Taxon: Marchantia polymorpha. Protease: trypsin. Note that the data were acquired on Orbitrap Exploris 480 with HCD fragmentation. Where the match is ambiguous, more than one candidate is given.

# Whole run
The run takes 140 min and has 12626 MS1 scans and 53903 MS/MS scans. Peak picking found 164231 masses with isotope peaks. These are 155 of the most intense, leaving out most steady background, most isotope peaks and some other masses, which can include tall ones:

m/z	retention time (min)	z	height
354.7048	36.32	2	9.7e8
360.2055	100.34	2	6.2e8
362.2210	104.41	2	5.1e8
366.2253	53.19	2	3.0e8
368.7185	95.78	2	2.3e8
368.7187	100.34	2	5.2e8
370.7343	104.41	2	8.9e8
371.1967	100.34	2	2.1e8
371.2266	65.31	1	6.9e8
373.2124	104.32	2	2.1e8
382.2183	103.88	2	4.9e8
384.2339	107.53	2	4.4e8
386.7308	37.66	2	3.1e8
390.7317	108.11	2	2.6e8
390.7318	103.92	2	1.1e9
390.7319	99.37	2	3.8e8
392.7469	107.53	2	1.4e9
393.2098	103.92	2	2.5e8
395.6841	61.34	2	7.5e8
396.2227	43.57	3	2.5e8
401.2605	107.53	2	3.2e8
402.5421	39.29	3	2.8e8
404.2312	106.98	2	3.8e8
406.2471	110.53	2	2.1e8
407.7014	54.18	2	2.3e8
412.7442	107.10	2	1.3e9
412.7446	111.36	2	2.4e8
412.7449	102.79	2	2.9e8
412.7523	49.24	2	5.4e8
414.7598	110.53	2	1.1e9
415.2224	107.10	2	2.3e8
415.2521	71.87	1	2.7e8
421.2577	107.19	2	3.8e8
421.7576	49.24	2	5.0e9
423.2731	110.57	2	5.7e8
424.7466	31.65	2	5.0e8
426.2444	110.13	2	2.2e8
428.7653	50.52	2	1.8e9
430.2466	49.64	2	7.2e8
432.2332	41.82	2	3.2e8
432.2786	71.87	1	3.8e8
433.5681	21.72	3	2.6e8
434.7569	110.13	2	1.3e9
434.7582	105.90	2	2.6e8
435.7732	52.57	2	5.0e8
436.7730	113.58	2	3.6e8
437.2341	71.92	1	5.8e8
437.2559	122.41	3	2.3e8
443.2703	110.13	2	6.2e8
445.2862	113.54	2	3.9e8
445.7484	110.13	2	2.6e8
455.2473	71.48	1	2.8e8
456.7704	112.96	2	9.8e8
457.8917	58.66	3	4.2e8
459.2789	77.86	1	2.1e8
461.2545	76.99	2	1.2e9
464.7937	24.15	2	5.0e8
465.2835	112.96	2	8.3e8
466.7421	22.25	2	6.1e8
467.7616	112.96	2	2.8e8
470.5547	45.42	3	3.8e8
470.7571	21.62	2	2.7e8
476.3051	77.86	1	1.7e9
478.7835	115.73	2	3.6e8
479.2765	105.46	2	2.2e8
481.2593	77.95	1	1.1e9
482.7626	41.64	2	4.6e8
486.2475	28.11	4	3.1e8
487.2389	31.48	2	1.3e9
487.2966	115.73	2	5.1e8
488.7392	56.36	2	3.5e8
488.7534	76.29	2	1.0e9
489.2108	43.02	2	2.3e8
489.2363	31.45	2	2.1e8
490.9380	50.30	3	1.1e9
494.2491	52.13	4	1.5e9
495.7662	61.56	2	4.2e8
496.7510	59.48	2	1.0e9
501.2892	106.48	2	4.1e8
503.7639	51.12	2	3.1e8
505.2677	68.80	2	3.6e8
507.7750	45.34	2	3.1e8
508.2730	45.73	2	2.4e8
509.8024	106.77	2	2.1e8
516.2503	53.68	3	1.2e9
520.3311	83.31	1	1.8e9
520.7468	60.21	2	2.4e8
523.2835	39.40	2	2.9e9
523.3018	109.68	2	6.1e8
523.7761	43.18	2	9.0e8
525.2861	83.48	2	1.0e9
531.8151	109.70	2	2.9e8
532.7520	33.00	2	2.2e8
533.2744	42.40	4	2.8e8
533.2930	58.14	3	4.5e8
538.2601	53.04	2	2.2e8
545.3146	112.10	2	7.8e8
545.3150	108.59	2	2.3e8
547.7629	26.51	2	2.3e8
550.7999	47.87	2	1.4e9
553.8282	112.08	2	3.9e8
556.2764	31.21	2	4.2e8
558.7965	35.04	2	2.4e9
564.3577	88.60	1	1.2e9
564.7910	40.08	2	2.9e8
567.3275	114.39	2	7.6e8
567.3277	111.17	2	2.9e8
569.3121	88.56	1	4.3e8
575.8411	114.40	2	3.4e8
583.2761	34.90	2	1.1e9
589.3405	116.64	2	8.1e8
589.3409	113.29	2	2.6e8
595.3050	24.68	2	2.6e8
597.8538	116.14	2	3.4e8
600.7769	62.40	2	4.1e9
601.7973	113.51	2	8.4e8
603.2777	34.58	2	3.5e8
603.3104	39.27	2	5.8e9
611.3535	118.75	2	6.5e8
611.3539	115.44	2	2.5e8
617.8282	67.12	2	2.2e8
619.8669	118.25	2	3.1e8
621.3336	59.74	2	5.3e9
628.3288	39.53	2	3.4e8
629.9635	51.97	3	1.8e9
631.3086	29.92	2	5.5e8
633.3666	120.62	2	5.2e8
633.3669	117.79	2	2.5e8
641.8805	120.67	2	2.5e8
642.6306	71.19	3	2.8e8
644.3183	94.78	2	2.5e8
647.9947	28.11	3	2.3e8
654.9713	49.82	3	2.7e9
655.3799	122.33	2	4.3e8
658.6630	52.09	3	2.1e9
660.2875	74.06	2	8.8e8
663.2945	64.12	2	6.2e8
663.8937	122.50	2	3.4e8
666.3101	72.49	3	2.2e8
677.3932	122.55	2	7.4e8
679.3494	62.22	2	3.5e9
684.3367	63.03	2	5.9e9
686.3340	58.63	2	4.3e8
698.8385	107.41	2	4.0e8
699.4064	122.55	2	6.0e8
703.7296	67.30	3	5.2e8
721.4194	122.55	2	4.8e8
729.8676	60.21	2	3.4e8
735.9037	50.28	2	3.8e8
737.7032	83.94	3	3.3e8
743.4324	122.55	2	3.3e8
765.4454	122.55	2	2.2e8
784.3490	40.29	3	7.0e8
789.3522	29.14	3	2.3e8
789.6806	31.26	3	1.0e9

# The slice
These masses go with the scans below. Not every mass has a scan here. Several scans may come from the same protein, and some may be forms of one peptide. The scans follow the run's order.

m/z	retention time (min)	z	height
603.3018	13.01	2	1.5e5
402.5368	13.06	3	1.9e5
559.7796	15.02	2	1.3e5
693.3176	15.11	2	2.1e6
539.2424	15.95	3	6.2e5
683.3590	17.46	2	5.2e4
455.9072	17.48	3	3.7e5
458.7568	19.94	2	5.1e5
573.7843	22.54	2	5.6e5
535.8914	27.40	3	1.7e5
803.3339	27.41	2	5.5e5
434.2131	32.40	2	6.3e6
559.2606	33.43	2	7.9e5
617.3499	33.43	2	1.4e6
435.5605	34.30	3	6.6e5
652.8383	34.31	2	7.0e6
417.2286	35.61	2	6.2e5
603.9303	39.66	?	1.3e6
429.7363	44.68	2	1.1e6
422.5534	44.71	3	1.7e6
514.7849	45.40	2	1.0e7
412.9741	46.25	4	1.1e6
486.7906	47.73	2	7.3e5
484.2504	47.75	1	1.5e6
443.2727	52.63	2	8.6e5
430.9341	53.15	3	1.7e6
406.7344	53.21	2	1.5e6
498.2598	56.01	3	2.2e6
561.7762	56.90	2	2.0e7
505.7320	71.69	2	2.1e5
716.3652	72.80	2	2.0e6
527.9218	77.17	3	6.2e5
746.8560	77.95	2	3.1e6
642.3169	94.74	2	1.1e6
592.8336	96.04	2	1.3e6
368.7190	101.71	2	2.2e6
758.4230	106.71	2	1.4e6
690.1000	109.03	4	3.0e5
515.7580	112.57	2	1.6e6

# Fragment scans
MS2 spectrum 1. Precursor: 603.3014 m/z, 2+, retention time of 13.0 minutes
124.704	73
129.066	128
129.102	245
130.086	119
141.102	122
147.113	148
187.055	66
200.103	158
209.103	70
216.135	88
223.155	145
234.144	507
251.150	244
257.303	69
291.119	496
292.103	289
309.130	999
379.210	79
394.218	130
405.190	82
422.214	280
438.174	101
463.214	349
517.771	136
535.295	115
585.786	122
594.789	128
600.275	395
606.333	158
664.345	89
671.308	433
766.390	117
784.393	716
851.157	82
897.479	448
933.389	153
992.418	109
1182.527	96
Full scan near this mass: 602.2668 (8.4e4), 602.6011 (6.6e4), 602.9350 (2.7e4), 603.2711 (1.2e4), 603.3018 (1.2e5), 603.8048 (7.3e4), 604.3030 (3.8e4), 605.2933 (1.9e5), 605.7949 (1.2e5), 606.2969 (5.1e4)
Assigned peaks: 147.113 y1 +K, 234.144 y2 +S, 463.214 y5 +GGD, 600.275 y6 +H, 671.308 y7 +A, 784.393 y8 +L, 897.479 y9 +I, 517.771 y10(2+) +H, 309.130 b3 +GNH, 422.214 b4 +I, 535.295 b5 +L, 606.333 b6 +A, 129.102 y1-18, 130.086 y1-17, 216.135 y2-18, 766.390 y8-18, 291.119 b3-18, 292.103 b3-17, 405.190 b4-17, 394.218 a4, 594.789 p-17(2+), 209.103 int AH, 223.155 int HI-28, 251.150 int HI, 379.210 int LAHG
Best candidate: GNHILAHGGDSK
Confidence in the match: 99%
Lower-ranked matches: none
Source protein: non-specific serine/threonine protein kinase (Mp_7g00370, A0AAF6BUQ1)

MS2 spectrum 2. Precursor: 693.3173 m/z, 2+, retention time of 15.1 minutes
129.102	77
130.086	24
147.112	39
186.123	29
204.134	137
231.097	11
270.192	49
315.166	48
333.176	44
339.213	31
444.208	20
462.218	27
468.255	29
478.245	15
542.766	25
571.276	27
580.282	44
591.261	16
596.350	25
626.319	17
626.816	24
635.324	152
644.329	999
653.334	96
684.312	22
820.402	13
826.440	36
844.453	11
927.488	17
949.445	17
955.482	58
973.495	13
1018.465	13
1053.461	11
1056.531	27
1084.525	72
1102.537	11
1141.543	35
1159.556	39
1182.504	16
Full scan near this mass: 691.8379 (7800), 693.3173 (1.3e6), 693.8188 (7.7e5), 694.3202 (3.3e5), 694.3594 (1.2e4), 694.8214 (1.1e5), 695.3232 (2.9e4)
Assigned peaks: no ion series assigned
Best candidate: no confident match

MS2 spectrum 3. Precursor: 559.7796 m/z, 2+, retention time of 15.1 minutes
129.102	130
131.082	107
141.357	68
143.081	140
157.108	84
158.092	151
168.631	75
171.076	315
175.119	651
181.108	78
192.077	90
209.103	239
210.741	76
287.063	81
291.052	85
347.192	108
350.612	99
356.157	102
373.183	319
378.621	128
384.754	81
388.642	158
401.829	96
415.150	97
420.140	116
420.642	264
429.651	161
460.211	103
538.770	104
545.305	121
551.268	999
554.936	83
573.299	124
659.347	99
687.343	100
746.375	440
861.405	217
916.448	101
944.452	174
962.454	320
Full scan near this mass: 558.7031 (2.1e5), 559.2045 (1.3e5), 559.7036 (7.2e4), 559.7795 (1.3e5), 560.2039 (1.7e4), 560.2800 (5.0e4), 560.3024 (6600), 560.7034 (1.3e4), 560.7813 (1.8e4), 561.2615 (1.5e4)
Assigned peaks: 175.119 y1 +R, 659.347 y5, 746.375 y6 +S, 861.405 y7 +D, 962.454 y8 +T, 373.183 b3 +RTD, 460.211 b4 +S, 573.299 b5 +L, 687.343 b6 +N, 157.108 y1-18, 158.092 y1-17, 356.157 b3-17, 545.305 a5, 551.268 p-17(2+)
Best candidate: RTDSLNQER
Confidence in the match: 99%
Lower-ranked matches: none
Source protein: non-specific serine/threonine protein kinase (Mp_7g00370, A0AAF6BUQ1)

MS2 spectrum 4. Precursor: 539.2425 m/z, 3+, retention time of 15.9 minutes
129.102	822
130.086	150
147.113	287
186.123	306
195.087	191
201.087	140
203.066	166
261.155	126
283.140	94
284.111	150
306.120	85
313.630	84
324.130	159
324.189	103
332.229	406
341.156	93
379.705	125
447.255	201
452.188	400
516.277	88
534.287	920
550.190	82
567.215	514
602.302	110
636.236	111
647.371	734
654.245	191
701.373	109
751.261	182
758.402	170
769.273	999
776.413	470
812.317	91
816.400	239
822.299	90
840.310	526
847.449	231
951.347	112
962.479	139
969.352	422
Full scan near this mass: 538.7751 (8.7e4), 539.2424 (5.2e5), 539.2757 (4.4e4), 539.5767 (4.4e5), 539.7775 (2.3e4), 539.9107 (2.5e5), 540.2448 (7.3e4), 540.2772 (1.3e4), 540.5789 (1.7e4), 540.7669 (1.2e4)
Assigned peaks: 147.113 y1 +K, 332.229 y3 +GK, 447.255 y4 +D, 534.287 y5 +S, 647.371 y6 +L, 324.189 y6(2+), 776.413 y7 +E, 847.449 y8 +A, 962.479 y9 +D, 195.087 b2 +HG, 324.130 b3 +E, 452.188 b4 +Q, 567.215 b5 +D, 284.111 b5(2+), 654.245 b6 +S, 769.273 b7 +D, 840.310 b8 +A, 969.352 b9 +E, 129.102 y1-18, 130.086 y1-17, 516.277 y5-18, 758.402 y7-18, 379.705 y7-18(2+), 306.120 b3-18, 550.190 b5-17, 636.236 b6-18, 751.261 b7-18, 822.299 b8-18, 951.347 b9-18, 812.317 a8, 186.123 int GK, 201.087 int AE, 203.066 int DS
Best candidate: HGEQDSDAELSDGKK
Confidence in the match: 99%
Lower-ranked matches: none
Source protein: Uncharacterized protein (AXG93_1200s1620, A0A176WJA1)

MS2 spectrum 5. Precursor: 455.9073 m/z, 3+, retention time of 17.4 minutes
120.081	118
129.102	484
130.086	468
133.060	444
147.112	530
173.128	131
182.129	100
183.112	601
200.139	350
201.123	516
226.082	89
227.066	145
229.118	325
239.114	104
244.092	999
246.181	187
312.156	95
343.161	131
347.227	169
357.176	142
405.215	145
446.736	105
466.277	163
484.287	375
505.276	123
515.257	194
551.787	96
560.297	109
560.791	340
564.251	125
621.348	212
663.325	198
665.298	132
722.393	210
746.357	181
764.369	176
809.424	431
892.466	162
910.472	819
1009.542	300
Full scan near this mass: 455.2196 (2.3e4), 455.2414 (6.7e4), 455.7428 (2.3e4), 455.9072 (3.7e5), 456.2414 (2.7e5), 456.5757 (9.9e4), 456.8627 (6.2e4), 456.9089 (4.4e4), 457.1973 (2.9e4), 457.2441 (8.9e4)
Assigned peaks: 147.112 y1 +K, 246.181 y2 +V, 347.227 y3 +T, 484.287 y4 +H, 621.348 y5 +H, 722.393 y6 +T, 809.424 y7 +S, 405.215 y7(2+), 910.472 y8 +T, 1009.542 y9 +V, 505.276 y9(2+), 229.118 b2 +LD, 357.176 b3 +Q, 129.102 y1-18, 130.086 y1-17, 466.277 y4-18, 892.466 y8-18, 446.736 y8-18(2+), 560.297 y10-18(2+), 560.791 y10-17(2+), 201.123 a2, 239.114 int TH, 244.092 int DQ, 343.161 int DQV
Best candidate: LDQVTSTHHTVK
Confidence in the match: 99%
Lower-ranked matches: none
Source protein: Uncharacterized protein (AXG93_1200s1620, A0A176WJA1)

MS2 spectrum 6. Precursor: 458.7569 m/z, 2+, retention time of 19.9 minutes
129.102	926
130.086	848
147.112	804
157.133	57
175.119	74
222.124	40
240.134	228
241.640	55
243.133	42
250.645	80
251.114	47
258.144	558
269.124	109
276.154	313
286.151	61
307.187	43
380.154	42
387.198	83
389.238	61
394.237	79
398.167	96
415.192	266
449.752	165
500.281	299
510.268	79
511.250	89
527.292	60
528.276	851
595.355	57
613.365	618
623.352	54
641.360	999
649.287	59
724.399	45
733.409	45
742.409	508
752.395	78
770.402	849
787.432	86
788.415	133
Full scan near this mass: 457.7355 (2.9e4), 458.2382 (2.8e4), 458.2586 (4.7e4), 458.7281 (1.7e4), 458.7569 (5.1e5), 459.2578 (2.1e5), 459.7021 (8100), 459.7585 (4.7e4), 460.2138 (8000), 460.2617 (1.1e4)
Assigned peaks: 147.112 y1 +K, 276.154 y2 +E, 389.238 y3 +L, 394.237 y6(2+) +REI, 286.151 b2 +ER, 415.192 b3 +E, 528.276 b4 +I, 641.360 b5 +L, 770.402 b6 +E, 129.102 y1-18, 130.086 y1-17, 258.144 y2-18, 269.124 b2-17, 398.167 b3-17, 510.268 b4-18, 511.250 b4-17, 623.352 b5-18, 752.395 b6-18, 387.198 a3, 500.281 a4, 613.365 a5, 742.409 a6, 449.752 p-18(2+), 243.133 int EI
Best candidate: EREILEK
Confidence in the match: 98%
Lower-ranked matches: none
Source protein: non-specific serine/threonine protein kinase (AXG93_2587s1380, A0A176WSA1)

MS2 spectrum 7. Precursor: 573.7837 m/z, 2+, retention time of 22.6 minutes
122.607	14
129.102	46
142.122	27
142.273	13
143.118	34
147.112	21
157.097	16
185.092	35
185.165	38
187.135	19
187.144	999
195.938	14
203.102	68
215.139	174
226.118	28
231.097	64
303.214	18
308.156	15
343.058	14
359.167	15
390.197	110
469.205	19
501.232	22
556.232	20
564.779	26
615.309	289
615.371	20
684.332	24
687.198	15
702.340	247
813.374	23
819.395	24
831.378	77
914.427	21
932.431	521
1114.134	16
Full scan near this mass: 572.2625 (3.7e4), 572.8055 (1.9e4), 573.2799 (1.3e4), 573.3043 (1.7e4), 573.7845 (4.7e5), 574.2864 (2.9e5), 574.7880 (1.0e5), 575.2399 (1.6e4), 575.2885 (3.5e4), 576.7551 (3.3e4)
Assigned peaks: 147.112 y1 +K, 390.197 y4 +GGE, 615.309 y6 +PQ, 308.156 y6(2+), 702.340 y7 +S, 831.378 y8 +E, 932.431 y9 +T, 215.139 b2 +TI, 129.102 y1-18, 501.232 y5-17, 684.332 y7-18, 813.374 y8-18, 914.427 y9-18, 187.144 a2, 564.779 p-18(2+), 157.097 int SP-28, 185.092 int SP, 203.102 int TE-28, 226.118 int PQ, 231.097 int TE, 469.205 int PQGGE
Best candidate: TITESPQGGEK
Confidence in the match: 99%
Lower-ranked matches: none
Source protein: non-specific serine/threonine protein kinase (Mp_7g00370, A0AAF6BUQ1)

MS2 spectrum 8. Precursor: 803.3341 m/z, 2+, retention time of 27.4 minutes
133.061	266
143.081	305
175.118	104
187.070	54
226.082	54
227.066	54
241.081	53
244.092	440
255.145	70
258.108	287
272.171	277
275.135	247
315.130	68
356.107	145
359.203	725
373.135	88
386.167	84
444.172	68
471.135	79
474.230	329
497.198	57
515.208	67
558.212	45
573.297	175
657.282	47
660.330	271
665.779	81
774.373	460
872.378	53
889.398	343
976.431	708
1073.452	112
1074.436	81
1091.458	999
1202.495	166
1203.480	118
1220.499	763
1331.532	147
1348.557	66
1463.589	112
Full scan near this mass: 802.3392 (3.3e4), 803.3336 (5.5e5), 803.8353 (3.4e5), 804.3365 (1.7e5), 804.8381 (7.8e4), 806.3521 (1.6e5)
Assigned peaks: 175.118 y1 +R, 272.171 y2 +P, 359.203 y3 +S, 474.230 y4 +D, 573.297 y5 +V, 660.330 y6 +S, 774.373 y7 +N, 889.398 y8 +D, 976.431 y9 +S, 1091.458 y10 +D, 1220.499 y11 +E, 1348.557 y12 +Q, 1463.589 y13 +D, 143.081 b2 +AA, 258.108 b3 +D, 386.167 b4 +Q, 515.208 b5 +E, 255.145 y2-17, 872.378 y8-17, 1073.452 y10-18, 1074.436 y10-17, 1202.495 y11-18, 1203.480 y11-17, 1331.532 y12-17, 665.779 y12-18(2+), 497.198 b5-18, 187.070 int AD, 244.092 int DQ, 315.130 int ADQ, 373.135 int DQE, 444.172 int ADQE
Best candidate: AADQEDSDNSVDSPR
Confidence in the match: 99%
Lower-ranked matches: none
Source protein: non-specific serine/threonine protein kinase (Mp_7g00370, A0AAF6BUQ1)

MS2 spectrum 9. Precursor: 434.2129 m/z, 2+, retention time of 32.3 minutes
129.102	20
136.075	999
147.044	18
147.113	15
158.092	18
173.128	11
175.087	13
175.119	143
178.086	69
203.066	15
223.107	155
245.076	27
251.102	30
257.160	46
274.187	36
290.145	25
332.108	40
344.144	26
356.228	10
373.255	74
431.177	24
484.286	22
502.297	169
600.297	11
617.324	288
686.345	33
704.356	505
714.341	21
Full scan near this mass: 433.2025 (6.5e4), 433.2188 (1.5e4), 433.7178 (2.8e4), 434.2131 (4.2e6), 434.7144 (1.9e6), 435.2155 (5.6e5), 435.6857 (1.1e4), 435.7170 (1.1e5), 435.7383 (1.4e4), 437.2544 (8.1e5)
Assigned peaks: 175.119 y1 +R, 274.187 y2 +V, 373.255 y3 +V, 502.297 y4 +E, 617.324 y5 +D, 704.356 y6 +S, 251.102 b2 +YS, 158.092 y1-17, 257.160 y2-17, 356.228 y3-17, 484.286 y4-18, 600.297 y5-17, 686.345 y6-18, 223.107 a2, 203.066 int SD, 245.076 int DE, 332.108 int SDE, 344.144 int DEV, 431.177 int SDEV, 136.075 immonium Y
Best candidate: YSDEVVR
Confidence in the match: 99%
Lower-ranked matches: none
Source protein: Large ribosomal subunit protein uL6c (AXG93_4773s1370, A0A176WJX4)

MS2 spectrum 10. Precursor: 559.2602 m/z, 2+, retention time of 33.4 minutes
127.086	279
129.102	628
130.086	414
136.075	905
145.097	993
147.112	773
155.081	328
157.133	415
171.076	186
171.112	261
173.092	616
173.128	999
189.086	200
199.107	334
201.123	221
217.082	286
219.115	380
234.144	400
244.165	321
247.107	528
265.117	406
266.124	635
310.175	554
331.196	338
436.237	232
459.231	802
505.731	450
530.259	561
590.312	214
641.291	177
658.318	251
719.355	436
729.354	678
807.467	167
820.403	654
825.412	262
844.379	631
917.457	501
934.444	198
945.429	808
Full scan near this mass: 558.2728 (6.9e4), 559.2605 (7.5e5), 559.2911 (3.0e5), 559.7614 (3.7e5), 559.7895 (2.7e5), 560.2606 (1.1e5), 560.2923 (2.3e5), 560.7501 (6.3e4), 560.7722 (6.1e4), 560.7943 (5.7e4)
Assigned peaks: 147.112 y1 +K, 310.175 y2 +Y, 530.259 y4 +GY, 658.318 y5 +Q, 729.354 y6 +A, 844.379 y7 +D, 945.429 y8 +T, 173.092 b2 +AT, 129.102 y1-18, 130.086 y1-17, 641.291 y5-17, 155.081 b2-18, 145.097 a2, 189.086 int TD-28, 217.082 int TD, 136.075 immonium Y
Best candidate: ATTDAQGYYK
Confidence in the match: 99%
Lower-ranked matches: none
Source protein: Uncharacterized protein (AXG93_1200s1620, A0A176WJA1)

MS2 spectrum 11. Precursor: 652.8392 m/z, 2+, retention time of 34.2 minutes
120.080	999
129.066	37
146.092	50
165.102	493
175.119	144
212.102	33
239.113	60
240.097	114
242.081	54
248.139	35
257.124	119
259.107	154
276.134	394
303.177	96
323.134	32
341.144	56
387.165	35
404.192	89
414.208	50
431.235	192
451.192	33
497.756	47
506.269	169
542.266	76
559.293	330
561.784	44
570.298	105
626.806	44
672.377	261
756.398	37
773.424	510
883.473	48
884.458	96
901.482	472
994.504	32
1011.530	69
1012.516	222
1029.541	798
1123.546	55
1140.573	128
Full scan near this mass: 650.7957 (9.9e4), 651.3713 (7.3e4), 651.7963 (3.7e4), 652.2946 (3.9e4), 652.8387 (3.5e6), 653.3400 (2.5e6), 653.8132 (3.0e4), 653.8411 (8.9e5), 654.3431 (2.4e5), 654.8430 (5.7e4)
Assigned peaks: 175.119 y1 +R, 303.177 y2 +Q, 431.235 y3 +Q, 559.293 y4 +Q, 672.377 y5 +L, 773.424 y6 +T, 901.482 y7 +Q, 1029.541 y8 +Q, 276.134 b2 +FQ, 404.192 b3 +Q, 414.208 y3-17, 542.266 y4-17, 756.398 y6-17, 883.473 y7-18, 884.458 y7-17, 1011.530 y8-18, 1012.516 y8-17, 506.269 y8-18(2+), 1140.573 y9-17, 570.298 y9-18(2+), 259.107 b2-17, 387.165 b3-17, 248.139 a2, 257.124 int QQ, 120.080 immonium F
Best candidate: FQQQTLQQQR
Confidence in the match: 99%
Lower-ranked matches: none
Source protein: non-specific serine/threonine protein kinase (Mp_7g00370, A0AAF6BUQ1)

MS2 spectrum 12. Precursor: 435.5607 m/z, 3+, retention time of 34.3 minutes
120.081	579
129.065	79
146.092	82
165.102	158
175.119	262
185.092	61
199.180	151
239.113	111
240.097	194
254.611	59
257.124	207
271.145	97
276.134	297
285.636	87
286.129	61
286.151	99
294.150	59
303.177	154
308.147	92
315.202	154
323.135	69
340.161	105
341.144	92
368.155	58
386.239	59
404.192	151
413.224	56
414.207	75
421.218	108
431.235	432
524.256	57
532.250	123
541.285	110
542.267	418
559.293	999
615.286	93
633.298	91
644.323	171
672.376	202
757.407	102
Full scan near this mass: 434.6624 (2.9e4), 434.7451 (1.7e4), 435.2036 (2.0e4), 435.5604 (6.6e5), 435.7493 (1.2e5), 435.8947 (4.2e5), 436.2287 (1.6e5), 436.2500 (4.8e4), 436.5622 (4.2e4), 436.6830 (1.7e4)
Same neutral mass as scan 11, at another charge and at about the same time. Recurring here: scan 11's b2, b3, y1, y2, y3, y4 and y5.
Assigned peaks: 175.119 y1 +R, 303.177 y2 +Q, 431.235 y3 +Q, 559.293 y4 +Q, 672.376 y5 +L, 276.134 b2 +FQ, 404.192 b3 +Q, 532.250 b4 +Q, 633.298 b5 +T, 286.151 y2-17, 413.224 y3-18, 414.207 y3-17, 541.285 y4-18, 542.267 y4-17, 615.286 b5-18, 257.124 int QQ, 120.081 immonium F
Best candidate: FQQQTLQQQR
Confidence in the match: 99%
Lower-ranked matches: none
Source protein: non-specific serine/threonine protein kinase (Mp_7g00370, A0AAF6BUQ1)

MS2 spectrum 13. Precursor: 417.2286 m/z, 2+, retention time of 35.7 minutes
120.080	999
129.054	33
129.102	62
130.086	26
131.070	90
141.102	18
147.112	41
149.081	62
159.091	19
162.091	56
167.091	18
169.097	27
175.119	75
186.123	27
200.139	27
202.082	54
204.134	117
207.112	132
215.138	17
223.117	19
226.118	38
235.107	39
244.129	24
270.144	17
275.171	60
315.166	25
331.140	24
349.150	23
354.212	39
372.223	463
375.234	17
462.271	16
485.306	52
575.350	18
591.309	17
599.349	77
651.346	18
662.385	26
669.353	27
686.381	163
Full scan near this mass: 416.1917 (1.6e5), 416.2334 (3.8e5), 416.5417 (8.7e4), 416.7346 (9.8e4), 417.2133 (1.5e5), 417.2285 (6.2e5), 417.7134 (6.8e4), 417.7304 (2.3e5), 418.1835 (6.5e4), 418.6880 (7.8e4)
Assigned peaks: 147.112 y1 +K, 204.134 y2 +G, 275.171 y3 +A, 372.223 y4 +P, 485.306 y5 +L, 599.349 y6 +N, 686.381 y7 +S, 235.107 b2 +FS, 349.150 b3 +N, 129.102 y1-18, 130.086 y1-17, 186.123 y2-18, 354.212 y4-18, 669.353 y7-17, 331.140 b3-18, 207.112 a2, 141.102 int PA-28, 169.097 int PA, 202.082 int SN, 226.118 int PAG, 315.166 int SNL, 120.080 immonium F
Best candidate: FSNLPAGK
Confidence in the match: 99%
Lower-ranked matches: none
Source protein: Uncharacterized protein (AXG93_1200s1620, A0A176WJA1)

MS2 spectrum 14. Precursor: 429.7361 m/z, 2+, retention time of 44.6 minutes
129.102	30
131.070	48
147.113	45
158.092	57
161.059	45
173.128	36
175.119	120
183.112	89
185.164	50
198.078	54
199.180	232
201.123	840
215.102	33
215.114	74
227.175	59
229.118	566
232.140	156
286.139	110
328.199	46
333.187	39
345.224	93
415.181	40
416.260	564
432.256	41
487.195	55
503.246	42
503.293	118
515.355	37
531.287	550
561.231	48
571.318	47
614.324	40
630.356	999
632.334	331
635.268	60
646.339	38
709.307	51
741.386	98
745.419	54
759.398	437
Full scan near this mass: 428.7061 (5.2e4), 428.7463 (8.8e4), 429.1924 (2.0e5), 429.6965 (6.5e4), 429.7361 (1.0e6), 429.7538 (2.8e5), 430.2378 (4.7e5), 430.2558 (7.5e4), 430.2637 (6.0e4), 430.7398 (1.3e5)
Assigned peaks: 175.119 y1 +R, 232.140 y2 +G, 345.224 y3 +I, 416.260 y4 +A, 531.287 y5 +D, 630.356 y6 +V, 759.398 y7 +E, 229.118 b2 +VE, 158.092 y1-17, 215.114 y2-17, 328.199 y3-17, 741.386 y7-18, 201.123 a2, 215.102 int VD, 286.139 int VDA, 415.181 int EVDA
Best candidate: VEVDAIGR
Confidence in the match: 99%
Lower-ranked matches: none
Source protein: non-specific serine/threonine protein kinase (Mp_7g00370, A0AAF6BUQ1)

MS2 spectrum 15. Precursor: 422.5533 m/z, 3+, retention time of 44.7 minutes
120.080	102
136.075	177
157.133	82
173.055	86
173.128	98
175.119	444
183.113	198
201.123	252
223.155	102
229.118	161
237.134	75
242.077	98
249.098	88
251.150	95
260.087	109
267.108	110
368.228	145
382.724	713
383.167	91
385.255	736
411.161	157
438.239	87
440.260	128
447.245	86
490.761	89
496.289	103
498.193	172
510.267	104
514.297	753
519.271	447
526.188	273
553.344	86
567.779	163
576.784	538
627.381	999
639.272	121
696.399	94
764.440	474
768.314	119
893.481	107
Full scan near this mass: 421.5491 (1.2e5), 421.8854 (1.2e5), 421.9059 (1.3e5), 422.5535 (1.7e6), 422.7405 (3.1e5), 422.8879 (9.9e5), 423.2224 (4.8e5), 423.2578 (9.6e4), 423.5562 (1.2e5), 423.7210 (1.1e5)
Assigned peaks: 175.119 y1 +R, 385.255 y3 +PI, 514.297 y4 +E, 627.381 y5 +I, 764.440 y6 +H, 382.724 y6(2+), 893.481 y7 +E, 447.245 y7(2+), 490.761 y8(2+) +S, 519.271 y9(2+) +G, 576.784 y10(2+) +D, 229.118 b2 +LD, 639.272 b6, 368.228 y3-17, 496.289 y4-18, 438.239 y7-18(2+), 510.267 y9-18(2+), 567.779 y10-18(2+), 201.123 a2, 173.055 int DG, 223.155 int HI-28, 242.077 int DGS-18, 249.098 int EH-18, 251.150 int HI, 260.087 int DGS, 267.108 int EH, 411.161 int GSEH
Best candidate: LDGSEHIEPIR
Confidence in the match: 99%
Lower-ranked matches: none
Source protein: non-specific serine/threonine protein kinase (AXG93_2587s1380, A0A176WSA1)

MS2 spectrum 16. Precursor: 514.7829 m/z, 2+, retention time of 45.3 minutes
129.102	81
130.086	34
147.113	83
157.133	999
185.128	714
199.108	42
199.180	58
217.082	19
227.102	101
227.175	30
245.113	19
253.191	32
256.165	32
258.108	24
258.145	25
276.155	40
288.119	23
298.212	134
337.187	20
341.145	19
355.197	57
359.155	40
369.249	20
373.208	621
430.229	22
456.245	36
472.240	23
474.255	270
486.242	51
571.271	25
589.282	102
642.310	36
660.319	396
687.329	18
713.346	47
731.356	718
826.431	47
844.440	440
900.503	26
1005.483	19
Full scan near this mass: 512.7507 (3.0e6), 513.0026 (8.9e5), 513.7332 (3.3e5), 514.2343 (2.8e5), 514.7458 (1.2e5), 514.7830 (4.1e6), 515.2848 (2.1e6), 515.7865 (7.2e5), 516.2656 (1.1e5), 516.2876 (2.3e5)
Assigned peaks: 147.113 y1 +K, 276.155 y2 +E, 373.208 y3 +P, 474.255 y4 +T, 589.282 y5 +D, 660.319 y6 +A, 731.356 y7 +A, 844.440 y8 +L, 185.128 b2 +AL, 298.212 b3 +L, 369.249 b4 +A, 129.102 y1-18, 130.086 y1-17, 258.145 y2-18, 355.197 y3-18, 456.245 y4-18, 571.271 y5-18, 642.310 y6-18, 713.346 y7-18, 826.431 y8-18, 157.133 a2, 199.108 int TP, 199.180 int LL-28, 217.082 int DT, 227.102 int PE, 227.175 int LL, 256.165 int LAA, 258.108 int AAD, 288.119 int ADT, 359.155 int AADT
Best candidate: ALLAADTPEK
Confidence in the match: 99%
Lower-ranked matches: none
Source protein: non-specific serine/threonine protein kinase (Mp_7g00370, A0AAF6BUQ1)

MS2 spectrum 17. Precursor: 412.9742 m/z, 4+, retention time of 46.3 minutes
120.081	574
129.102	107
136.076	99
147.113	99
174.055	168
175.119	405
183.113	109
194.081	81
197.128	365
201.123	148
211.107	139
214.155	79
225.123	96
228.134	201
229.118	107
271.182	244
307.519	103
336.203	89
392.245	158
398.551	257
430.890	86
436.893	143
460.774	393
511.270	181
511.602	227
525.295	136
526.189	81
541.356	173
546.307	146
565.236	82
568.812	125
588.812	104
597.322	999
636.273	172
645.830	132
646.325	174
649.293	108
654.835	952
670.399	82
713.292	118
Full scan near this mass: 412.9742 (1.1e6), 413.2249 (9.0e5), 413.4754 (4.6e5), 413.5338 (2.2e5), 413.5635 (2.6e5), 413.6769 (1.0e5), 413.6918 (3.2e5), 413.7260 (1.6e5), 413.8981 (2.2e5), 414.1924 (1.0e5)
Assigned peaks: 175.119 y1 +R, 541.356 y4 +PIR, 271.182 y4(2+), 670.399 y5 +E, 392.245 y6(2+) +I, 460.774 y7(2+) +H, 307.519 y7(3+), 525.295 y8(2+) +E, 568.812 y9(2+) +S, 597.322 y10(2+) +G, 398.551 y10(3+), 654.835 y11(2+) +D, 436.893 y11(3+), 228.134 b2 +VQ, 588.812 y10-17(2+), 645.830 y11-18(2+), 646.325 y11-17(2+), 211.107 b2-17, 201.123 int LD-28, 229.118 int LD
Best candidate: VQLDGSEHIEPIRR
Confidence in the match: 99%
Lower-ranked matches: none
Source protein: non-specific serine/threonine protein kinase (AXG93_2587s1380, A0A176WSA1)

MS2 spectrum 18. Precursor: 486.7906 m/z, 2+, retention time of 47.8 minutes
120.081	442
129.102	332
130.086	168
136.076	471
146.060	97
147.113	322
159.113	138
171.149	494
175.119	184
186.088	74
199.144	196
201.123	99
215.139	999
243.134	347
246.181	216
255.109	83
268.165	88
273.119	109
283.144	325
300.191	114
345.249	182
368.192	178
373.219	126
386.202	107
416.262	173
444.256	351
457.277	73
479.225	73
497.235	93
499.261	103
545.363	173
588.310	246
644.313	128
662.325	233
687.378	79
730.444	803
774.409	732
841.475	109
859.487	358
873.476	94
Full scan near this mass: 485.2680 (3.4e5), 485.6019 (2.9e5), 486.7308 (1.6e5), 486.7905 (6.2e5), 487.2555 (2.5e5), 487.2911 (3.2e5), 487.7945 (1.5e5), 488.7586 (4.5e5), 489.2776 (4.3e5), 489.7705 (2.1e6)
Assigned peaks: 147.113 y1 +K, 246.181 y2 +V, 345.249 y3 +V, 545.363 y5 +SL, 730.444 y7 +GQ, 859.487 y8 +E, 243.134 b2 +LE, 129.102 y1-18, 130.086 y1-17, 841.475 y8-18, 497.235 b5-18, 215.139 a2, 255.109 int GQS-18, 273.119 int GQS, 300.191 int SLV, 386.202 int GQSL
Best candidate: LEGQSLVVK
Confidence in the match: 99%
Lower-ranked matches: none
Source protein: Large ribosomal subunit protein uL6c (AXG93_4773s1370, A0A176WJX4)

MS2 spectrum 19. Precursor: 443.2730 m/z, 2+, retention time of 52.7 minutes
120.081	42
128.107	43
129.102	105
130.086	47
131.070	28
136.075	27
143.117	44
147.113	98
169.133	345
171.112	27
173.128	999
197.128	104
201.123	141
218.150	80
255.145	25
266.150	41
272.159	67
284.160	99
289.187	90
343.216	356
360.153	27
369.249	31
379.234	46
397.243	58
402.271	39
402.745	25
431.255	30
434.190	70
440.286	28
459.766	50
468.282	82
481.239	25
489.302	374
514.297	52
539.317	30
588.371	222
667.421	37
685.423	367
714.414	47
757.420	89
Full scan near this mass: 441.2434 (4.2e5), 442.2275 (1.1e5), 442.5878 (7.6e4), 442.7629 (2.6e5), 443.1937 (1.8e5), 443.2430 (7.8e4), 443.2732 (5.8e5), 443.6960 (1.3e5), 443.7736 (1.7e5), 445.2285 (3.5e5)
Assigned peaks: 147.113 y1 +K, 218.150 y2 +A, 289.187 y3 +A, 402.271 y4 +L, 489.302 y5 +S, 588.371 y6 +V, 685.423 y7 +P, 343.216 y7(2+), 201.123 b2 +SI, 397.243 b4 +PV, 129.102 y1-18, 130.086 y1-17, 272.159 y3-17, 379.234 b4-18, 173.128 a2, 369.249 a4, 169.133 int PV-28, 197.128 int PV, 266.150 int PVS-18, 284.160 int PVS, 468.282 int PVSLA, 539.317 int PVSLAA
Best candidate: SIPVSLAAK
Confidence in the match: 99%
Lower-ranked matches: none
Source protein: non-specific serine/threonine protein kinase (AXG93_2587s1380, A0A176WSA1)

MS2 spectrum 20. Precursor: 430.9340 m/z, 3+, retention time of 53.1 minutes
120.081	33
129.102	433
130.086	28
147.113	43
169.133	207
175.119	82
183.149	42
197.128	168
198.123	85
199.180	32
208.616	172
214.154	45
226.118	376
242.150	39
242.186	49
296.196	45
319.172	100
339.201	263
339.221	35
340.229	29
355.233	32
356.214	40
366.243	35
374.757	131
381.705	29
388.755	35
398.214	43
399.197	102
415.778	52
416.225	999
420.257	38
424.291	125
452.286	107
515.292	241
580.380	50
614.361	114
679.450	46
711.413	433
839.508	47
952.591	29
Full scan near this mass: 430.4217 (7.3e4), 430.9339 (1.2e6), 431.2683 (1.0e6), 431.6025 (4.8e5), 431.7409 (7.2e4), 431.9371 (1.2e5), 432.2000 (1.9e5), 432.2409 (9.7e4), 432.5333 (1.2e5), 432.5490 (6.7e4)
Assigned peaks: 175.119 y1 +R, 319.172 y3 +SG, 416.225 y4 +P, 208.616 y4(2+), 515.292 y5 +V, 614.361 y6 +V, 711.413 y7 +P, 356.214 y7(2+), 839.508 y8 +K, 420.257 y8(2+), 952.591 y9 +L, 226.118 b2 +PQ, 339.201 b3 +L, 452.286 b4 +L, 580.380 b5 +K, 339.221 b6(2+) +P, 388.755 b7(2+) +V, 398.214 y4-18, 399.197 y4-17, 198.123 a2, 424.291 a4, 169.133 int PV-28, 197.128 int PV, 214.154 int QL-28, 242.150 int QL, 242.186 int LK, 296.196 int PVV, 355.233 int QLL
Best candidate: PQLLKPVVPSGR
Confidence in the match: 99%
Lower-ranked matches: none
Source protein: non-specific serine/threonine protein kinase (AXG93_2587s1380, A0A176WSA1)

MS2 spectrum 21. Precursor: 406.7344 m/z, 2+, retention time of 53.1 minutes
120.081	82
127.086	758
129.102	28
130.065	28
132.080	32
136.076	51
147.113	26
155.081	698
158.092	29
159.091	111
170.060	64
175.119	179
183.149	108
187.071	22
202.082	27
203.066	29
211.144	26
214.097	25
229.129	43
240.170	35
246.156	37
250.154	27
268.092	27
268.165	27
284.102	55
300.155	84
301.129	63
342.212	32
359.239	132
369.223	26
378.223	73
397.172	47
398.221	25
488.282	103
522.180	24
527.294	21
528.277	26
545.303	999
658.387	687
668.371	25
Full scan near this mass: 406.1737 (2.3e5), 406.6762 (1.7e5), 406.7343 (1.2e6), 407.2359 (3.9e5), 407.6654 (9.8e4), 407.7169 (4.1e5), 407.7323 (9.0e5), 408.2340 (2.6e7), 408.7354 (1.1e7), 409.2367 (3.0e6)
Assigned peaks: 175.119 y1 +R, 246.156 y2 +A, 359.239 y3 +L, 488.282 y4 +E, 545.303 y5 +G, 658.387 y6 +L, 378.223 y7(2+) +P, 155.081 b2 +GP, 268.165 b3 +L, 158.092 y1-17, 229.129 y2-17, 342.212 y3-17, 527.294 y5-18, 528.277 y5-17, 250.154 b3-18, 127.086 a2, 240.170 a3, 398.221 p-17(2+), 183.149 int PL-28, 187.071 int GE, 211.144 int PL, 300.155 int LGE
Best candidate: GPLGELAR
Confidence in the match: 99%
Lower-ranked matches: none
Source protein: Large ribosomal subunit protein uL6c (AXG93_4773s1370, A0A176WJX4)

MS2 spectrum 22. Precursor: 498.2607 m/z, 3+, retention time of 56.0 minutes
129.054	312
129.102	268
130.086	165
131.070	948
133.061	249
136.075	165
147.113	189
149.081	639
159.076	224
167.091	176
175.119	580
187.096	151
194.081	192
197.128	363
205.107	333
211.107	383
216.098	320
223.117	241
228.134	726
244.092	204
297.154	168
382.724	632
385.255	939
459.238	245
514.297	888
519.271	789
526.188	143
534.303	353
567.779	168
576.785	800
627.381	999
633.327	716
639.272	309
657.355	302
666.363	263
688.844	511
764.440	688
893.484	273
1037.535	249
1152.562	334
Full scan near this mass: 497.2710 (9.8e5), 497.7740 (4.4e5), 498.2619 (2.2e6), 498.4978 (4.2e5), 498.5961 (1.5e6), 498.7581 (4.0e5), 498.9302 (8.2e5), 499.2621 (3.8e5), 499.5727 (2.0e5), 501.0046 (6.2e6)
Compared with scan 17, this peptide measures about 156.11 Da lighter. Shared peaks include that scan's b2 and y1. Shifted by that mass, divided by the ion's charge: scan 17's y4 to 385.255 (y3 here), y5 to 514.297 (y4 here), y7(2+) to 382.724 (y6(2+) here), y10(2+) to 519.271 (y9(2+) here), y11(2+) to 576.785 (y10(2+) here).
Assigned peaks: 175.119 y1 +R, 385.255 y3 +PI, 514.297 y4 +E, 627.381 y5 +I, 764.440 y6 +H, 382.724 y6(2+), 893.484 y7 +E, 1037.535 y9 +GS, 519.271 y9(2+), 1152.562 y10 +D, 576.785 y10(2+), 633.327 y11(2+) +L, 228.134 b2 +VQ, 567.779 y10-18(2+), 688.844 y12-17(2+), 211.107 b2-17
Best candidate: VQLDGSEHIEPIR
Confidence in the match: 99%
Lower-ranked matches: none
Source protein: non-specific serine/threonine protein kinase (AXG93_2587s1380, A0A176WSA1)

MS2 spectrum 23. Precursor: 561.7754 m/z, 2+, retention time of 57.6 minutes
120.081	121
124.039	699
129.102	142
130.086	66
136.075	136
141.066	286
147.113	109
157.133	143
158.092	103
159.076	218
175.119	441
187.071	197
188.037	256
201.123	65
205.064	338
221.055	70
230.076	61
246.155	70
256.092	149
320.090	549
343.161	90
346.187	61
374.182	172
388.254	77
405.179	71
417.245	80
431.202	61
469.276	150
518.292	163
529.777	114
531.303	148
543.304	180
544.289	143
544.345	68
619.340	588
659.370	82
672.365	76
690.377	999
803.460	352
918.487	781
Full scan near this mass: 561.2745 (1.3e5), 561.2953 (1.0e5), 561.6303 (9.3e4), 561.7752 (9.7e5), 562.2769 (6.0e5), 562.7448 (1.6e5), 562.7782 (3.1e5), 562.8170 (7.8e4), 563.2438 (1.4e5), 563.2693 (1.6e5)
Assigned peaks: 175.119 y1 +R, 417.245 y3 +LE, 518.292 y4 +T, 619.340 y5 +T, 690.377 y6 +A, 803.460 y7 +L, 918.487 y8 +D, 205.064 b2 +GM[+15.9949], 320.090 b3 +D, 158.092 y1-17, 672.365 y6-18, 141.066 b2-64, 256.092 b3-64, 529.777 p-64(2+)
Best candidate: GM[+15.9949]DLATTLER
Confidence in the match: 99%
Lower-ranked matches: none
Source protein: non-specific serine/threonine protein kinase (AXG93_2587s1380, A0A176WSA1)

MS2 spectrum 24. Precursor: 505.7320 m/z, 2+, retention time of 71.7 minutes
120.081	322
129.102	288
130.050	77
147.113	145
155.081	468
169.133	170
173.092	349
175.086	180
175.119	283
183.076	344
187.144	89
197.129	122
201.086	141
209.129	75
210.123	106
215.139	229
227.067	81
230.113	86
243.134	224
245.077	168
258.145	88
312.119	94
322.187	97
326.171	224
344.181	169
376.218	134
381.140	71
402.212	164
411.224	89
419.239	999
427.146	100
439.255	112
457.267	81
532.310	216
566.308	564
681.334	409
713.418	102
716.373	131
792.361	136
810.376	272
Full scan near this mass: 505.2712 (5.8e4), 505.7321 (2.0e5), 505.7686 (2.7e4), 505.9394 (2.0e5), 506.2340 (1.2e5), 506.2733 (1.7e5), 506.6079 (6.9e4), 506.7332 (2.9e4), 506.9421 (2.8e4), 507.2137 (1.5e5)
Assigned peaks: 175.119 y1 +R, 322.187 y2 +F, 419.239 y3 +P, 566.308 y4 +F, 681.334 y5 +D, 810.376 y6 +E, 201.086 b2 +EA, 402.212 y3-17, 792.361 y6-18, 183.076 b2-18, 312.119 b3-18, 427.146 b4-18, 173.092 a2, 227.067 int ED-18, 245.077 int ED, 120.081 immonium F
Best candidate: EAEDFPFR
Confidence in the match: 99%
Lower-ranked matches: none
Source protein: non-specific serine/threonine protein kinase (Mp_7g00370, A0AAF6BUQ1)

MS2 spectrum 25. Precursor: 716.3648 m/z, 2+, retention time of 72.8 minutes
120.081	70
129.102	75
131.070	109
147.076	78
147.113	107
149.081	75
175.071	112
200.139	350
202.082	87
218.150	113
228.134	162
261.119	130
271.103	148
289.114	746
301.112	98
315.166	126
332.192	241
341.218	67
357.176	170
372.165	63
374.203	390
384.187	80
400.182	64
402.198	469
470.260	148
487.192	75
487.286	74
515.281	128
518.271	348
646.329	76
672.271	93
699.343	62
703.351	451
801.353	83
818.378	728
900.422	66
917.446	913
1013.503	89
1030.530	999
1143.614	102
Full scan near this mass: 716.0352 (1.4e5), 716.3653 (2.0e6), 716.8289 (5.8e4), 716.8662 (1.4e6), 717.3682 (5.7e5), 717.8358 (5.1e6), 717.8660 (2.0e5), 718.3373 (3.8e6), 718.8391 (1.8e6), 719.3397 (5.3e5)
Assigned peaks: 147.113 y1 +K, 218.150 y2 +A, 332.192 y3 +N, 518.271 y4 +W, 646.329 y5 +Q, 703.351 y6 +G, 818.378 y7 +D, 917.446 y8 +V, 1030.530 y9 +L, 1143.614 y10 +I, 175.071 b2 +SS, 289.114 b3 +N, 402.198 b4 +I, 515.281 b5 +L, 129.102 y1-18, 200.139 y2-18, 315.166 y3-17, 801.353 y7-17, 900.422 y8-17, 1013.503 y9-17, 271.103 b3-18, 384.187 b4-18, 147.076 a2, 261.119 a3, 374.203 a4, 487.286 a5, 202.082 int SN, 228.134 int NI, 301.112 int DGQ, 341.218 int NIL, 372.165 int GQW, 400.182 int VDGQ, 487.192 int DGQW
Best candidate: SSNILVDGQWNAK
Confidence in the match: 99%
Lower-ranked matches: none
Source protein: non-specific serine/threonine protein kinase (Mp_7g00370, A0AAF6BUQ1)

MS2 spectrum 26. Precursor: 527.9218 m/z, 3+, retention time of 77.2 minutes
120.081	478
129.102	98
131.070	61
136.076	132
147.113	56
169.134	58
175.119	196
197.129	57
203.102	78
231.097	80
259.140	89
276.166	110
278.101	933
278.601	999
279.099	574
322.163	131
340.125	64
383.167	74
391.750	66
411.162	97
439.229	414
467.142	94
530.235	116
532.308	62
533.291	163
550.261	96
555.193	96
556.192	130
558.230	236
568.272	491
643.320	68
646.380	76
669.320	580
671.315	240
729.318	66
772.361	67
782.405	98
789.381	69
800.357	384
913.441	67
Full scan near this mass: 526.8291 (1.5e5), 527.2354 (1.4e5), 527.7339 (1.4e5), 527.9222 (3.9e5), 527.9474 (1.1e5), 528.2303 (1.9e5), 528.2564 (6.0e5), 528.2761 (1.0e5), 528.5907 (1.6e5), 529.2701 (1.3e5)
Assigned peaks: 175.119 y1 +R, 276.166 y2 +T, 439.229 y3 +Y, 568.272 y4 +E, 669.320 y5 +T, 782.405 y6 +L, 411.162 b4, 558.230 b5 +F, 671.315 b6 +L, 800.357 b7 +E, 913.441 b8 +L, 259.140 y2-17, 550.261 y4-18, 383.167 a4, 530.235 a5, 643.320 a6, 772.361 a7, 203.102 int TE-28, 231.097 int TE, 340.125 int SDH, 120.081 immonium F, 136.076 immonium Y
Best candidate: ASDHFLELTEYTR
Confidence in the match: 99%
Lower-ranked matches: none
Source protein: non-specific serine/threonine protein kinase (AXG93_2587s1380, A0A176WSA1)

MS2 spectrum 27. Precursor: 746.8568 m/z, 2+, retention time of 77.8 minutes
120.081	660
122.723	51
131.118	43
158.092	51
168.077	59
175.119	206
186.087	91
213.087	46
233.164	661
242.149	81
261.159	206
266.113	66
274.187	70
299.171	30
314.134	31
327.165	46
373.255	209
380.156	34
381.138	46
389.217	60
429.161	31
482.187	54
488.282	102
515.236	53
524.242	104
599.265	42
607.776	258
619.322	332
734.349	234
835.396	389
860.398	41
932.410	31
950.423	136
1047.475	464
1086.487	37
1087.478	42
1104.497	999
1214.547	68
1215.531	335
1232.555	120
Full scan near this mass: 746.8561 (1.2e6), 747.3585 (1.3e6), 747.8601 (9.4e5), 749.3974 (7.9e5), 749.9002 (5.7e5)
Assigned peaks: 175.119 y1 +R, 274.187 y2 +V, 373.255 y3 +V, 488.282 y4 +D, 619.322 y5 +M, 734.349 y6 +D, 835.396 y7 +T, 950.423 y8 +D, 1047.475 y9 +P, 524.242 y9(2+), 1104.497 y10 +G, 1232.555 y11 +Q, 261.159 b2 +FL, 389.217 b3 +Q, 158.092 y1-17, 932.410 y8-18, 515.236 y9-18(2+), 1086.487 y10-18, 1087.478 y10-17, 1214.547 y11-18, 1215.531 y11-17, 607.776 y11-18(2+), 233.164 a2, 186.087 int QG, 213.087 int PD, 242.149 int LQ, 299.171 int LQG, 314.134 int PDT, 429.161 int PDTD, 120.081 immonium F
Best candidate: FLQGPDTDMDVVR
Confidence in the match: 99%
Lower-ranked matches: none
Source protein: non-specific serine/threonine protein kinase (AXG93_2587s1380, A0A176WSA1)

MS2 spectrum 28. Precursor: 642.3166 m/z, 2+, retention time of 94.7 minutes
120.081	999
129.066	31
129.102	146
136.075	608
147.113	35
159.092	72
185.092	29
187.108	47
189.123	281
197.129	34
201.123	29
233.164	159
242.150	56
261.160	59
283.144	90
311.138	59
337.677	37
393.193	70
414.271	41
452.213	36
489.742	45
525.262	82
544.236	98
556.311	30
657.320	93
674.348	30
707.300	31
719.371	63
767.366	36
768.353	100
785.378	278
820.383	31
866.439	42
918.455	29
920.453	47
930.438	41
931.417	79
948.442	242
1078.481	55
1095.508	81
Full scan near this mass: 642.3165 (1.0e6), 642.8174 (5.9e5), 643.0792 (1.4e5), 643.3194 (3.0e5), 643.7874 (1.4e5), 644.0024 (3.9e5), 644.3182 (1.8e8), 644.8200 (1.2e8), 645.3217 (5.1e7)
Assigned peaks: 189.123 y2 +IG, 544.236 b5, 657.320 b6 +L, 785.378 b7 +Q, 393.193 b7(2+), 948.442 b8 +Y, 1095.508 b9 +F, 767.366 b7-18, 768.353 b7-17, 930.438 b8-18, 931.417 b8-17, 1078.481 b9-17, 233.164 int FI-28, 242.150 int LQ, 261.160 int FI, 283.144 int YF-28, 311.138 int YF, 120.081 immonium F, 136.075 immonium Y
Best candidate: DNKGELQYFIG
Confidence in the match: 99%
Lower-ranked matches: none
Source protein: non-specific serine/threonine protein kinase (AXG93_2587s1380, A0A176WSA1)

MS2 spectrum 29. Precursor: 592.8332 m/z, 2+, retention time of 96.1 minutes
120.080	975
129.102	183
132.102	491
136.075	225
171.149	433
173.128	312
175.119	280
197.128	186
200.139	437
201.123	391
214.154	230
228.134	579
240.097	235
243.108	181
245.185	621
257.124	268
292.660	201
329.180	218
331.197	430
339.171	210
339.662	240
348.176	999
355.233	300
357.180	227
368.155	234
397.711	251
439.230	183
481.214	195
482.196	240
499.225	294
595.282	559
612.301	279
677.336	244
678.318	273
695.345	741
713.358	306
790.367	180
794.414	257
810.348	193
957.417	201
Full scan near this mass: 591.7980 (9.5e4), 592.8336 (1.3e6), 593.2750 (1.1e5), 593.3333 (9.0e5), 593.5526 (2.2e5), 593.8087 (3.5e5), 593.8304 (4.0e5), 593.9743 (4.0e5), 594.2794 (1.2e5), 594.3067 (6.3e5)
Assigned peaks: 132.102 y1 +L, 245.185 y2 +L, 257.124 b2 +QQ, 499.225 b4 +QN, 713.358 b6 +IT, 355.233 y3-18, 240.097 b2-17, 368.155 b3-17, 481.214 b4-18, 482.196 b4-17, 595.282 b5-17, 695.345 b6-18, 794.414 b7-18, 329.180 int NIT
Best candidate: QQQNITVQLL
Confidence in the match: 99%
Lower-ranked matches: none
Source protein: non-specific serine/threonine protein kinase (AXG93_2587s1380, A0A176WSA1)

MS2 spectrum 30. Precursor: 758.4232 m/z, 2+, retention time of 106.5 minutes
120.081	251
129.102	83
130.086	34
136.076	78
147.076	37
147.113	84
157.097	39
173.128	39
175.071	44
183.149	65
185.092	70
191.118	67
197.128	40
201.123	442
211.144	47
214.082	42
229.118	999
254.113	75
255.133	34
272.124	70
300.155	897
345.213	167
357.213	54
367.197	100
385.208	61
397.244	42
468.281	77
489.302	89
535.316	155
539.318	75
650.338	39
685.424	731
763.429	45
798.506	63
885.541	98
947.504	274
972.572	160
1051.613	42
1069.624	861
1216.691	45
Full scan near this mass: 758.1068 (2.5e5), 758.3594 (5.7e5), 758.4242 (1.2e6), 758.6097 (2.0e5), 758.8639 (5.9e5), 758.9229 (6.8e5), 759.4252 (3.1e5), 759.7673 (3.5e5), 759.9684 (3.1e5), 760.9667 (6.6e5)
Compared with scan 19, this peptide measures about 630.30 Da heavier. Shared peaks include that scan's y1, y5 and y7.
Assigned peaks: 147.113 y1 +K, 489.302 y5, 685.424 y7 +PV, 798.506 y8 +I, 885.541 y9 +S, 972.572 y10 +S, 1069.624 y11 +P, 535.316 y11(2+), 1216.691 y12 +F, 229.118 b2 +DL, 300.155 b3 +A, 129.102 y1-18, 130.086 y1-17, 1051.613 y11-18, 201.123 a2, 147.076 int SS-28, 157.097 int PS-28, 175.071 int SS, 183.149 int IP-28, 185.092 int PS, 197.128 int PV, 211.144 int IP, 254.113 int PSS-18, 272.124 int PSS, 385.208 int PSSI, 397.244 int SIPV, 468.281 int PVSLA, 539.318 int PVSLAA, 120.081 immonium F
Best candidate: DLAFPSSIPVSLAAK
Confidence in the match: 99%
Lower-ranked matches: none
Source protein: non-specific serine/threonine protein kinase (AXG93_2587s1380, A0A176WSA1)

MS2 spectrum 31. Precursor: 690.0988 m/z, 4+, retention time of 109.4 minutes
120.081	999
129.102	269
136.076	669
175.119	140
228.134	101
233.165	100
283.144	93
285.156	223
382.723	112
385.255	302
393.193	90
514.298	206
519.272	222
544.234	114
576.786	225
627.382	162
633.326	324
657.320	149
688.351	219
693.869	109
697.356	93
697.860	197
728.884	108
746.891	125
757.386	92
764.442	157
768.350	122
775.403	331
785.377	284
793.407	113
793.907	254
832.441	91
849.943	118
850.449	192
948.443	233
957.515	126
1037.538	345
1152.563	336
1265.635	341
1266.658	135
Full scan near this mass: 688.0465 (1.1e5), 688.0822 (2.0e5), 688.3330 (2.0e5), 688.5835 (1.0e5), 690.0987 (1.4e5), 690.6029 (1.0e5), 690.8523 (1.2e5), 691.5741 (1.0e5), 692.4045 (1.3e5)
Relative to scan 22, the neutral mass is about 1264.61 Da heavier. The peaks in common include that scan's y5, y6, y6(2+), y9, y9(2+), y10, y10(2+) and y11(2+).
Assigned peaks: 175.119 y1 +R, 385.255 y3 +PI, 514.298 y4 +E, 627.382 y5 +I, 764.442 y6 +H, 382.723 y6(2+), 1037.538 y9 +GSE, 519.272 y9(2+), 1152.563 y10 +D, 576.786 y10(2+), 633.326 y11(2+) +L, 697.356 y12(2+) +Q, 746.891 y13(2+) +V, 775.403 y14(2+) +G, 544.234 b5, 657.320 b6 +L, 785.377 b7 +Q, 393.193 b7(2+), 948.443 b8 +Y, 688.351 y12-18(2+), 768.350 b7-17, 757.386 a7, 228.134 int VQ, 285.156 int GVQ, 120.081 immonium F, 136.076 immonium Y
Best candidate: DNKGELQYFIGVQLDGSEHIEPIR
Confidence in the match: 99%
Lower-ranked matches: none
Source protein: non-specific serine/threonine protein kinase (AXG93_2587s1380, A0A176WSA1)

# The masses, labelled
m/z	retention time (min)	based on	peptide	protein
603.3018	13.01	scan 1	GNHILAHGGDSK	non-specific serine/threonine protein kinase (A0AAF6BUQ1)
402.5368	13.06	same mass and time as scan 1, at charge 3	GNHILAHGGDSK	non-specific serine/threonine protein kinase (A0AAF6BUQ1)
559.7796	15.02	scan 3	RTDSLNQER	non-specific serine/threonine protein kinase (A0AAF6BUQ1)
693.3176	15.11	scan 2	unknown	-
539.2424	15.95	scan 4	HGEQDSDAELSDGKK	Uncharacterized protein (A0A176WJA1)
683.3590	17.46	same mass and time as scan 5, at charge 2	LDQVTSTHHTVK	Uncharacterized protein (A0A176WJA1)
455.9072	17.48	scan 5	LDQVTSTHHTVK	Uncharacterized protein (A0A176WJA1)
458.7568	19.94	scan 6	EREILEK	non-specific serine/threonine protein kinase (A0A176WSA1)
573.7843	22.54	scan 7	TITESPQGGEK	non-specific serine/threonine protein kinase (A0AAF6BUQ1)
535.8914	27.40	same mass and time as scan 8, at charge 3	AADQEDSDNSVDSPR	non-specific serine/threonine protein kinase (A0AAF6BUQ1)
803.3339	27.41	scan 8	AADQEDSDNSVDSPR	non-specific serine/threonine protein kinase (A0AAF6BUQ1)
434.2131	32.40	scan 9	YSDEVVR	Large ribosomal subunit protein uL6c (A0A176WJX4)
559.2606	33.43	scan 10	ATTDAQGYYK	Uncharacterized protein (A0A176WJA1)
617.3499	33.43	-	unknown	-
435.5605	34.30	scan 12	FQQQTLQQQR	non-specific serine/threonine protein kinase (A0AAF6BUQ1)
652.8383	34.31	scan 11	FQQQTLQQQR	non-specific serine/threonine protein kinase (A0AAF6BUQ1)
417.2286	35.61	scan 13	FSNLPAGK	Uncharacterized protein (A0A176WJA1)
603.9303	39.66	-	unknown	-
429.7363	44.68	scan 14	VEVDAIGR	non-specific serine/threonine protein kinase (A0AAF6BUQ1)
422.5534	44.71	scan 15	LDGSEHIEPIR	non-specific serine/threonine protein kinase (A0A176WSA1)
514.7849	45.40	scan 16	ALLAADTPEK	non-specific serine/threonine protein kinase (A0AAF6BUQ1)
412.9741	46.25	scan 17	VQLDGSEHIEPIRR	non-specific serine/threonine protein kinase (A0A176WSA1)
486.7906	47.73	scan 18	LEGQSLVVK	Large ribosomal subunit protein uL6c (A0A176WJX4)
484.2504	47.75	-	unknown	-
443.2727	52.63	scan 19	SIPVSLAAK	non-specific serine/threonine protein kinase (A0A176WSA1)
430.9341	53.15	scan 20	PQLLKPVVPSGR	non-specific serine/threonine protein kinase (A0A176WSA1)
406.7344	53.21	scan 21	GPLGELAR	Large ribosomal subunit protein uL6c (A0A176WJX4)
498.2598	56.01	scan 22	VQLDGSEHIEPIR	non-specific serine/threonine protein kinase (A0A176WSA1)
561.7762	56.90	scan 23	GM[+15.9949]DLATTLER	non-specific serine/threonine protein kinase (A0A176WSA1)
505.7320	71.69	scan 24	EAEDFPFR	non-specific serine/threonine protein kinase (A0AAF6BUQ1)
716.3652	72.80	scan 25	SSNILVDGQWNAK	non-specific serine/threonine protein kinase (A0AAF6BUQ1)
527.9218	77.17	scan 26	ASDHFLELTEYTR	non-specific serine/threonine protein kinase (A0A176WSA1)
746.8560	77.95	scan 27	FLQGPDTDMDVVR	non-specific serine/threonine protein kinase (A0A176WSA1)
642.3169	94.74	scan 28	DNKGELQYFIG	non-specific serine/threonine protein kinase (A0A176WSA1)
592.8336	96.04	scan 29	QQQNITVQLL	non-specific serine/threonine protein kinase (A0A176WSA1)
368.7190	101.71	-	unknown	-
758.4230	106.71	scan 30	DLAFPSSIPVSLAAK	non-specific serine/threonine protein kinase (A0A176WSA1)
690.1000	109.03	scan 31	DNKGELQYFIGVQLDGSEHIEPIR	non-specific serine/threonine protein kinase (A0A176WSA1)
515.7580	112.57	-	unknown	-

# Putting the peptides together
- Scans 1, 3, 7, 8, 11, 12, 14, 16, 24 and 25: 9 peptides of non-specific serine/threonine protein kinase (Mp_7g00370, A0AAF6BUQ1). These scans cover residues 91-101, 138-147, 218-229, 238-247, 333-340, 420-432, 563-570, 590-598 and 614-628 of its 641 residues.
- Scans 4, 5, 10 and 13: 4 peptides of Uncharacterized protein (AXG93_1200s1620, A0A176WJA1). These scans cover residues 182-189, 360-381 and 753-767 of its 1266 residues.
- Scans 6, 15, 17, 19, 20, 22, 23, 26, 27, 28, 29, 30 and 31: 13 peptides of non-specific serine/threonine protein kinase (AXG93_2587s1380, A0A176WSA1). These scans cover residues 579-588, 608-620, 630-642, 650-659, 679-703, 827-833, 933-944 and 1024-1038 of its 1115 residues.
- Scans 9, 18 and 21: 3 peptides of Large ribosomal subunit protein uL6c (AXG93_4773s1370, A0A176WJX4). These scans cover residues 82-98 and 228-234 of its 244 residues.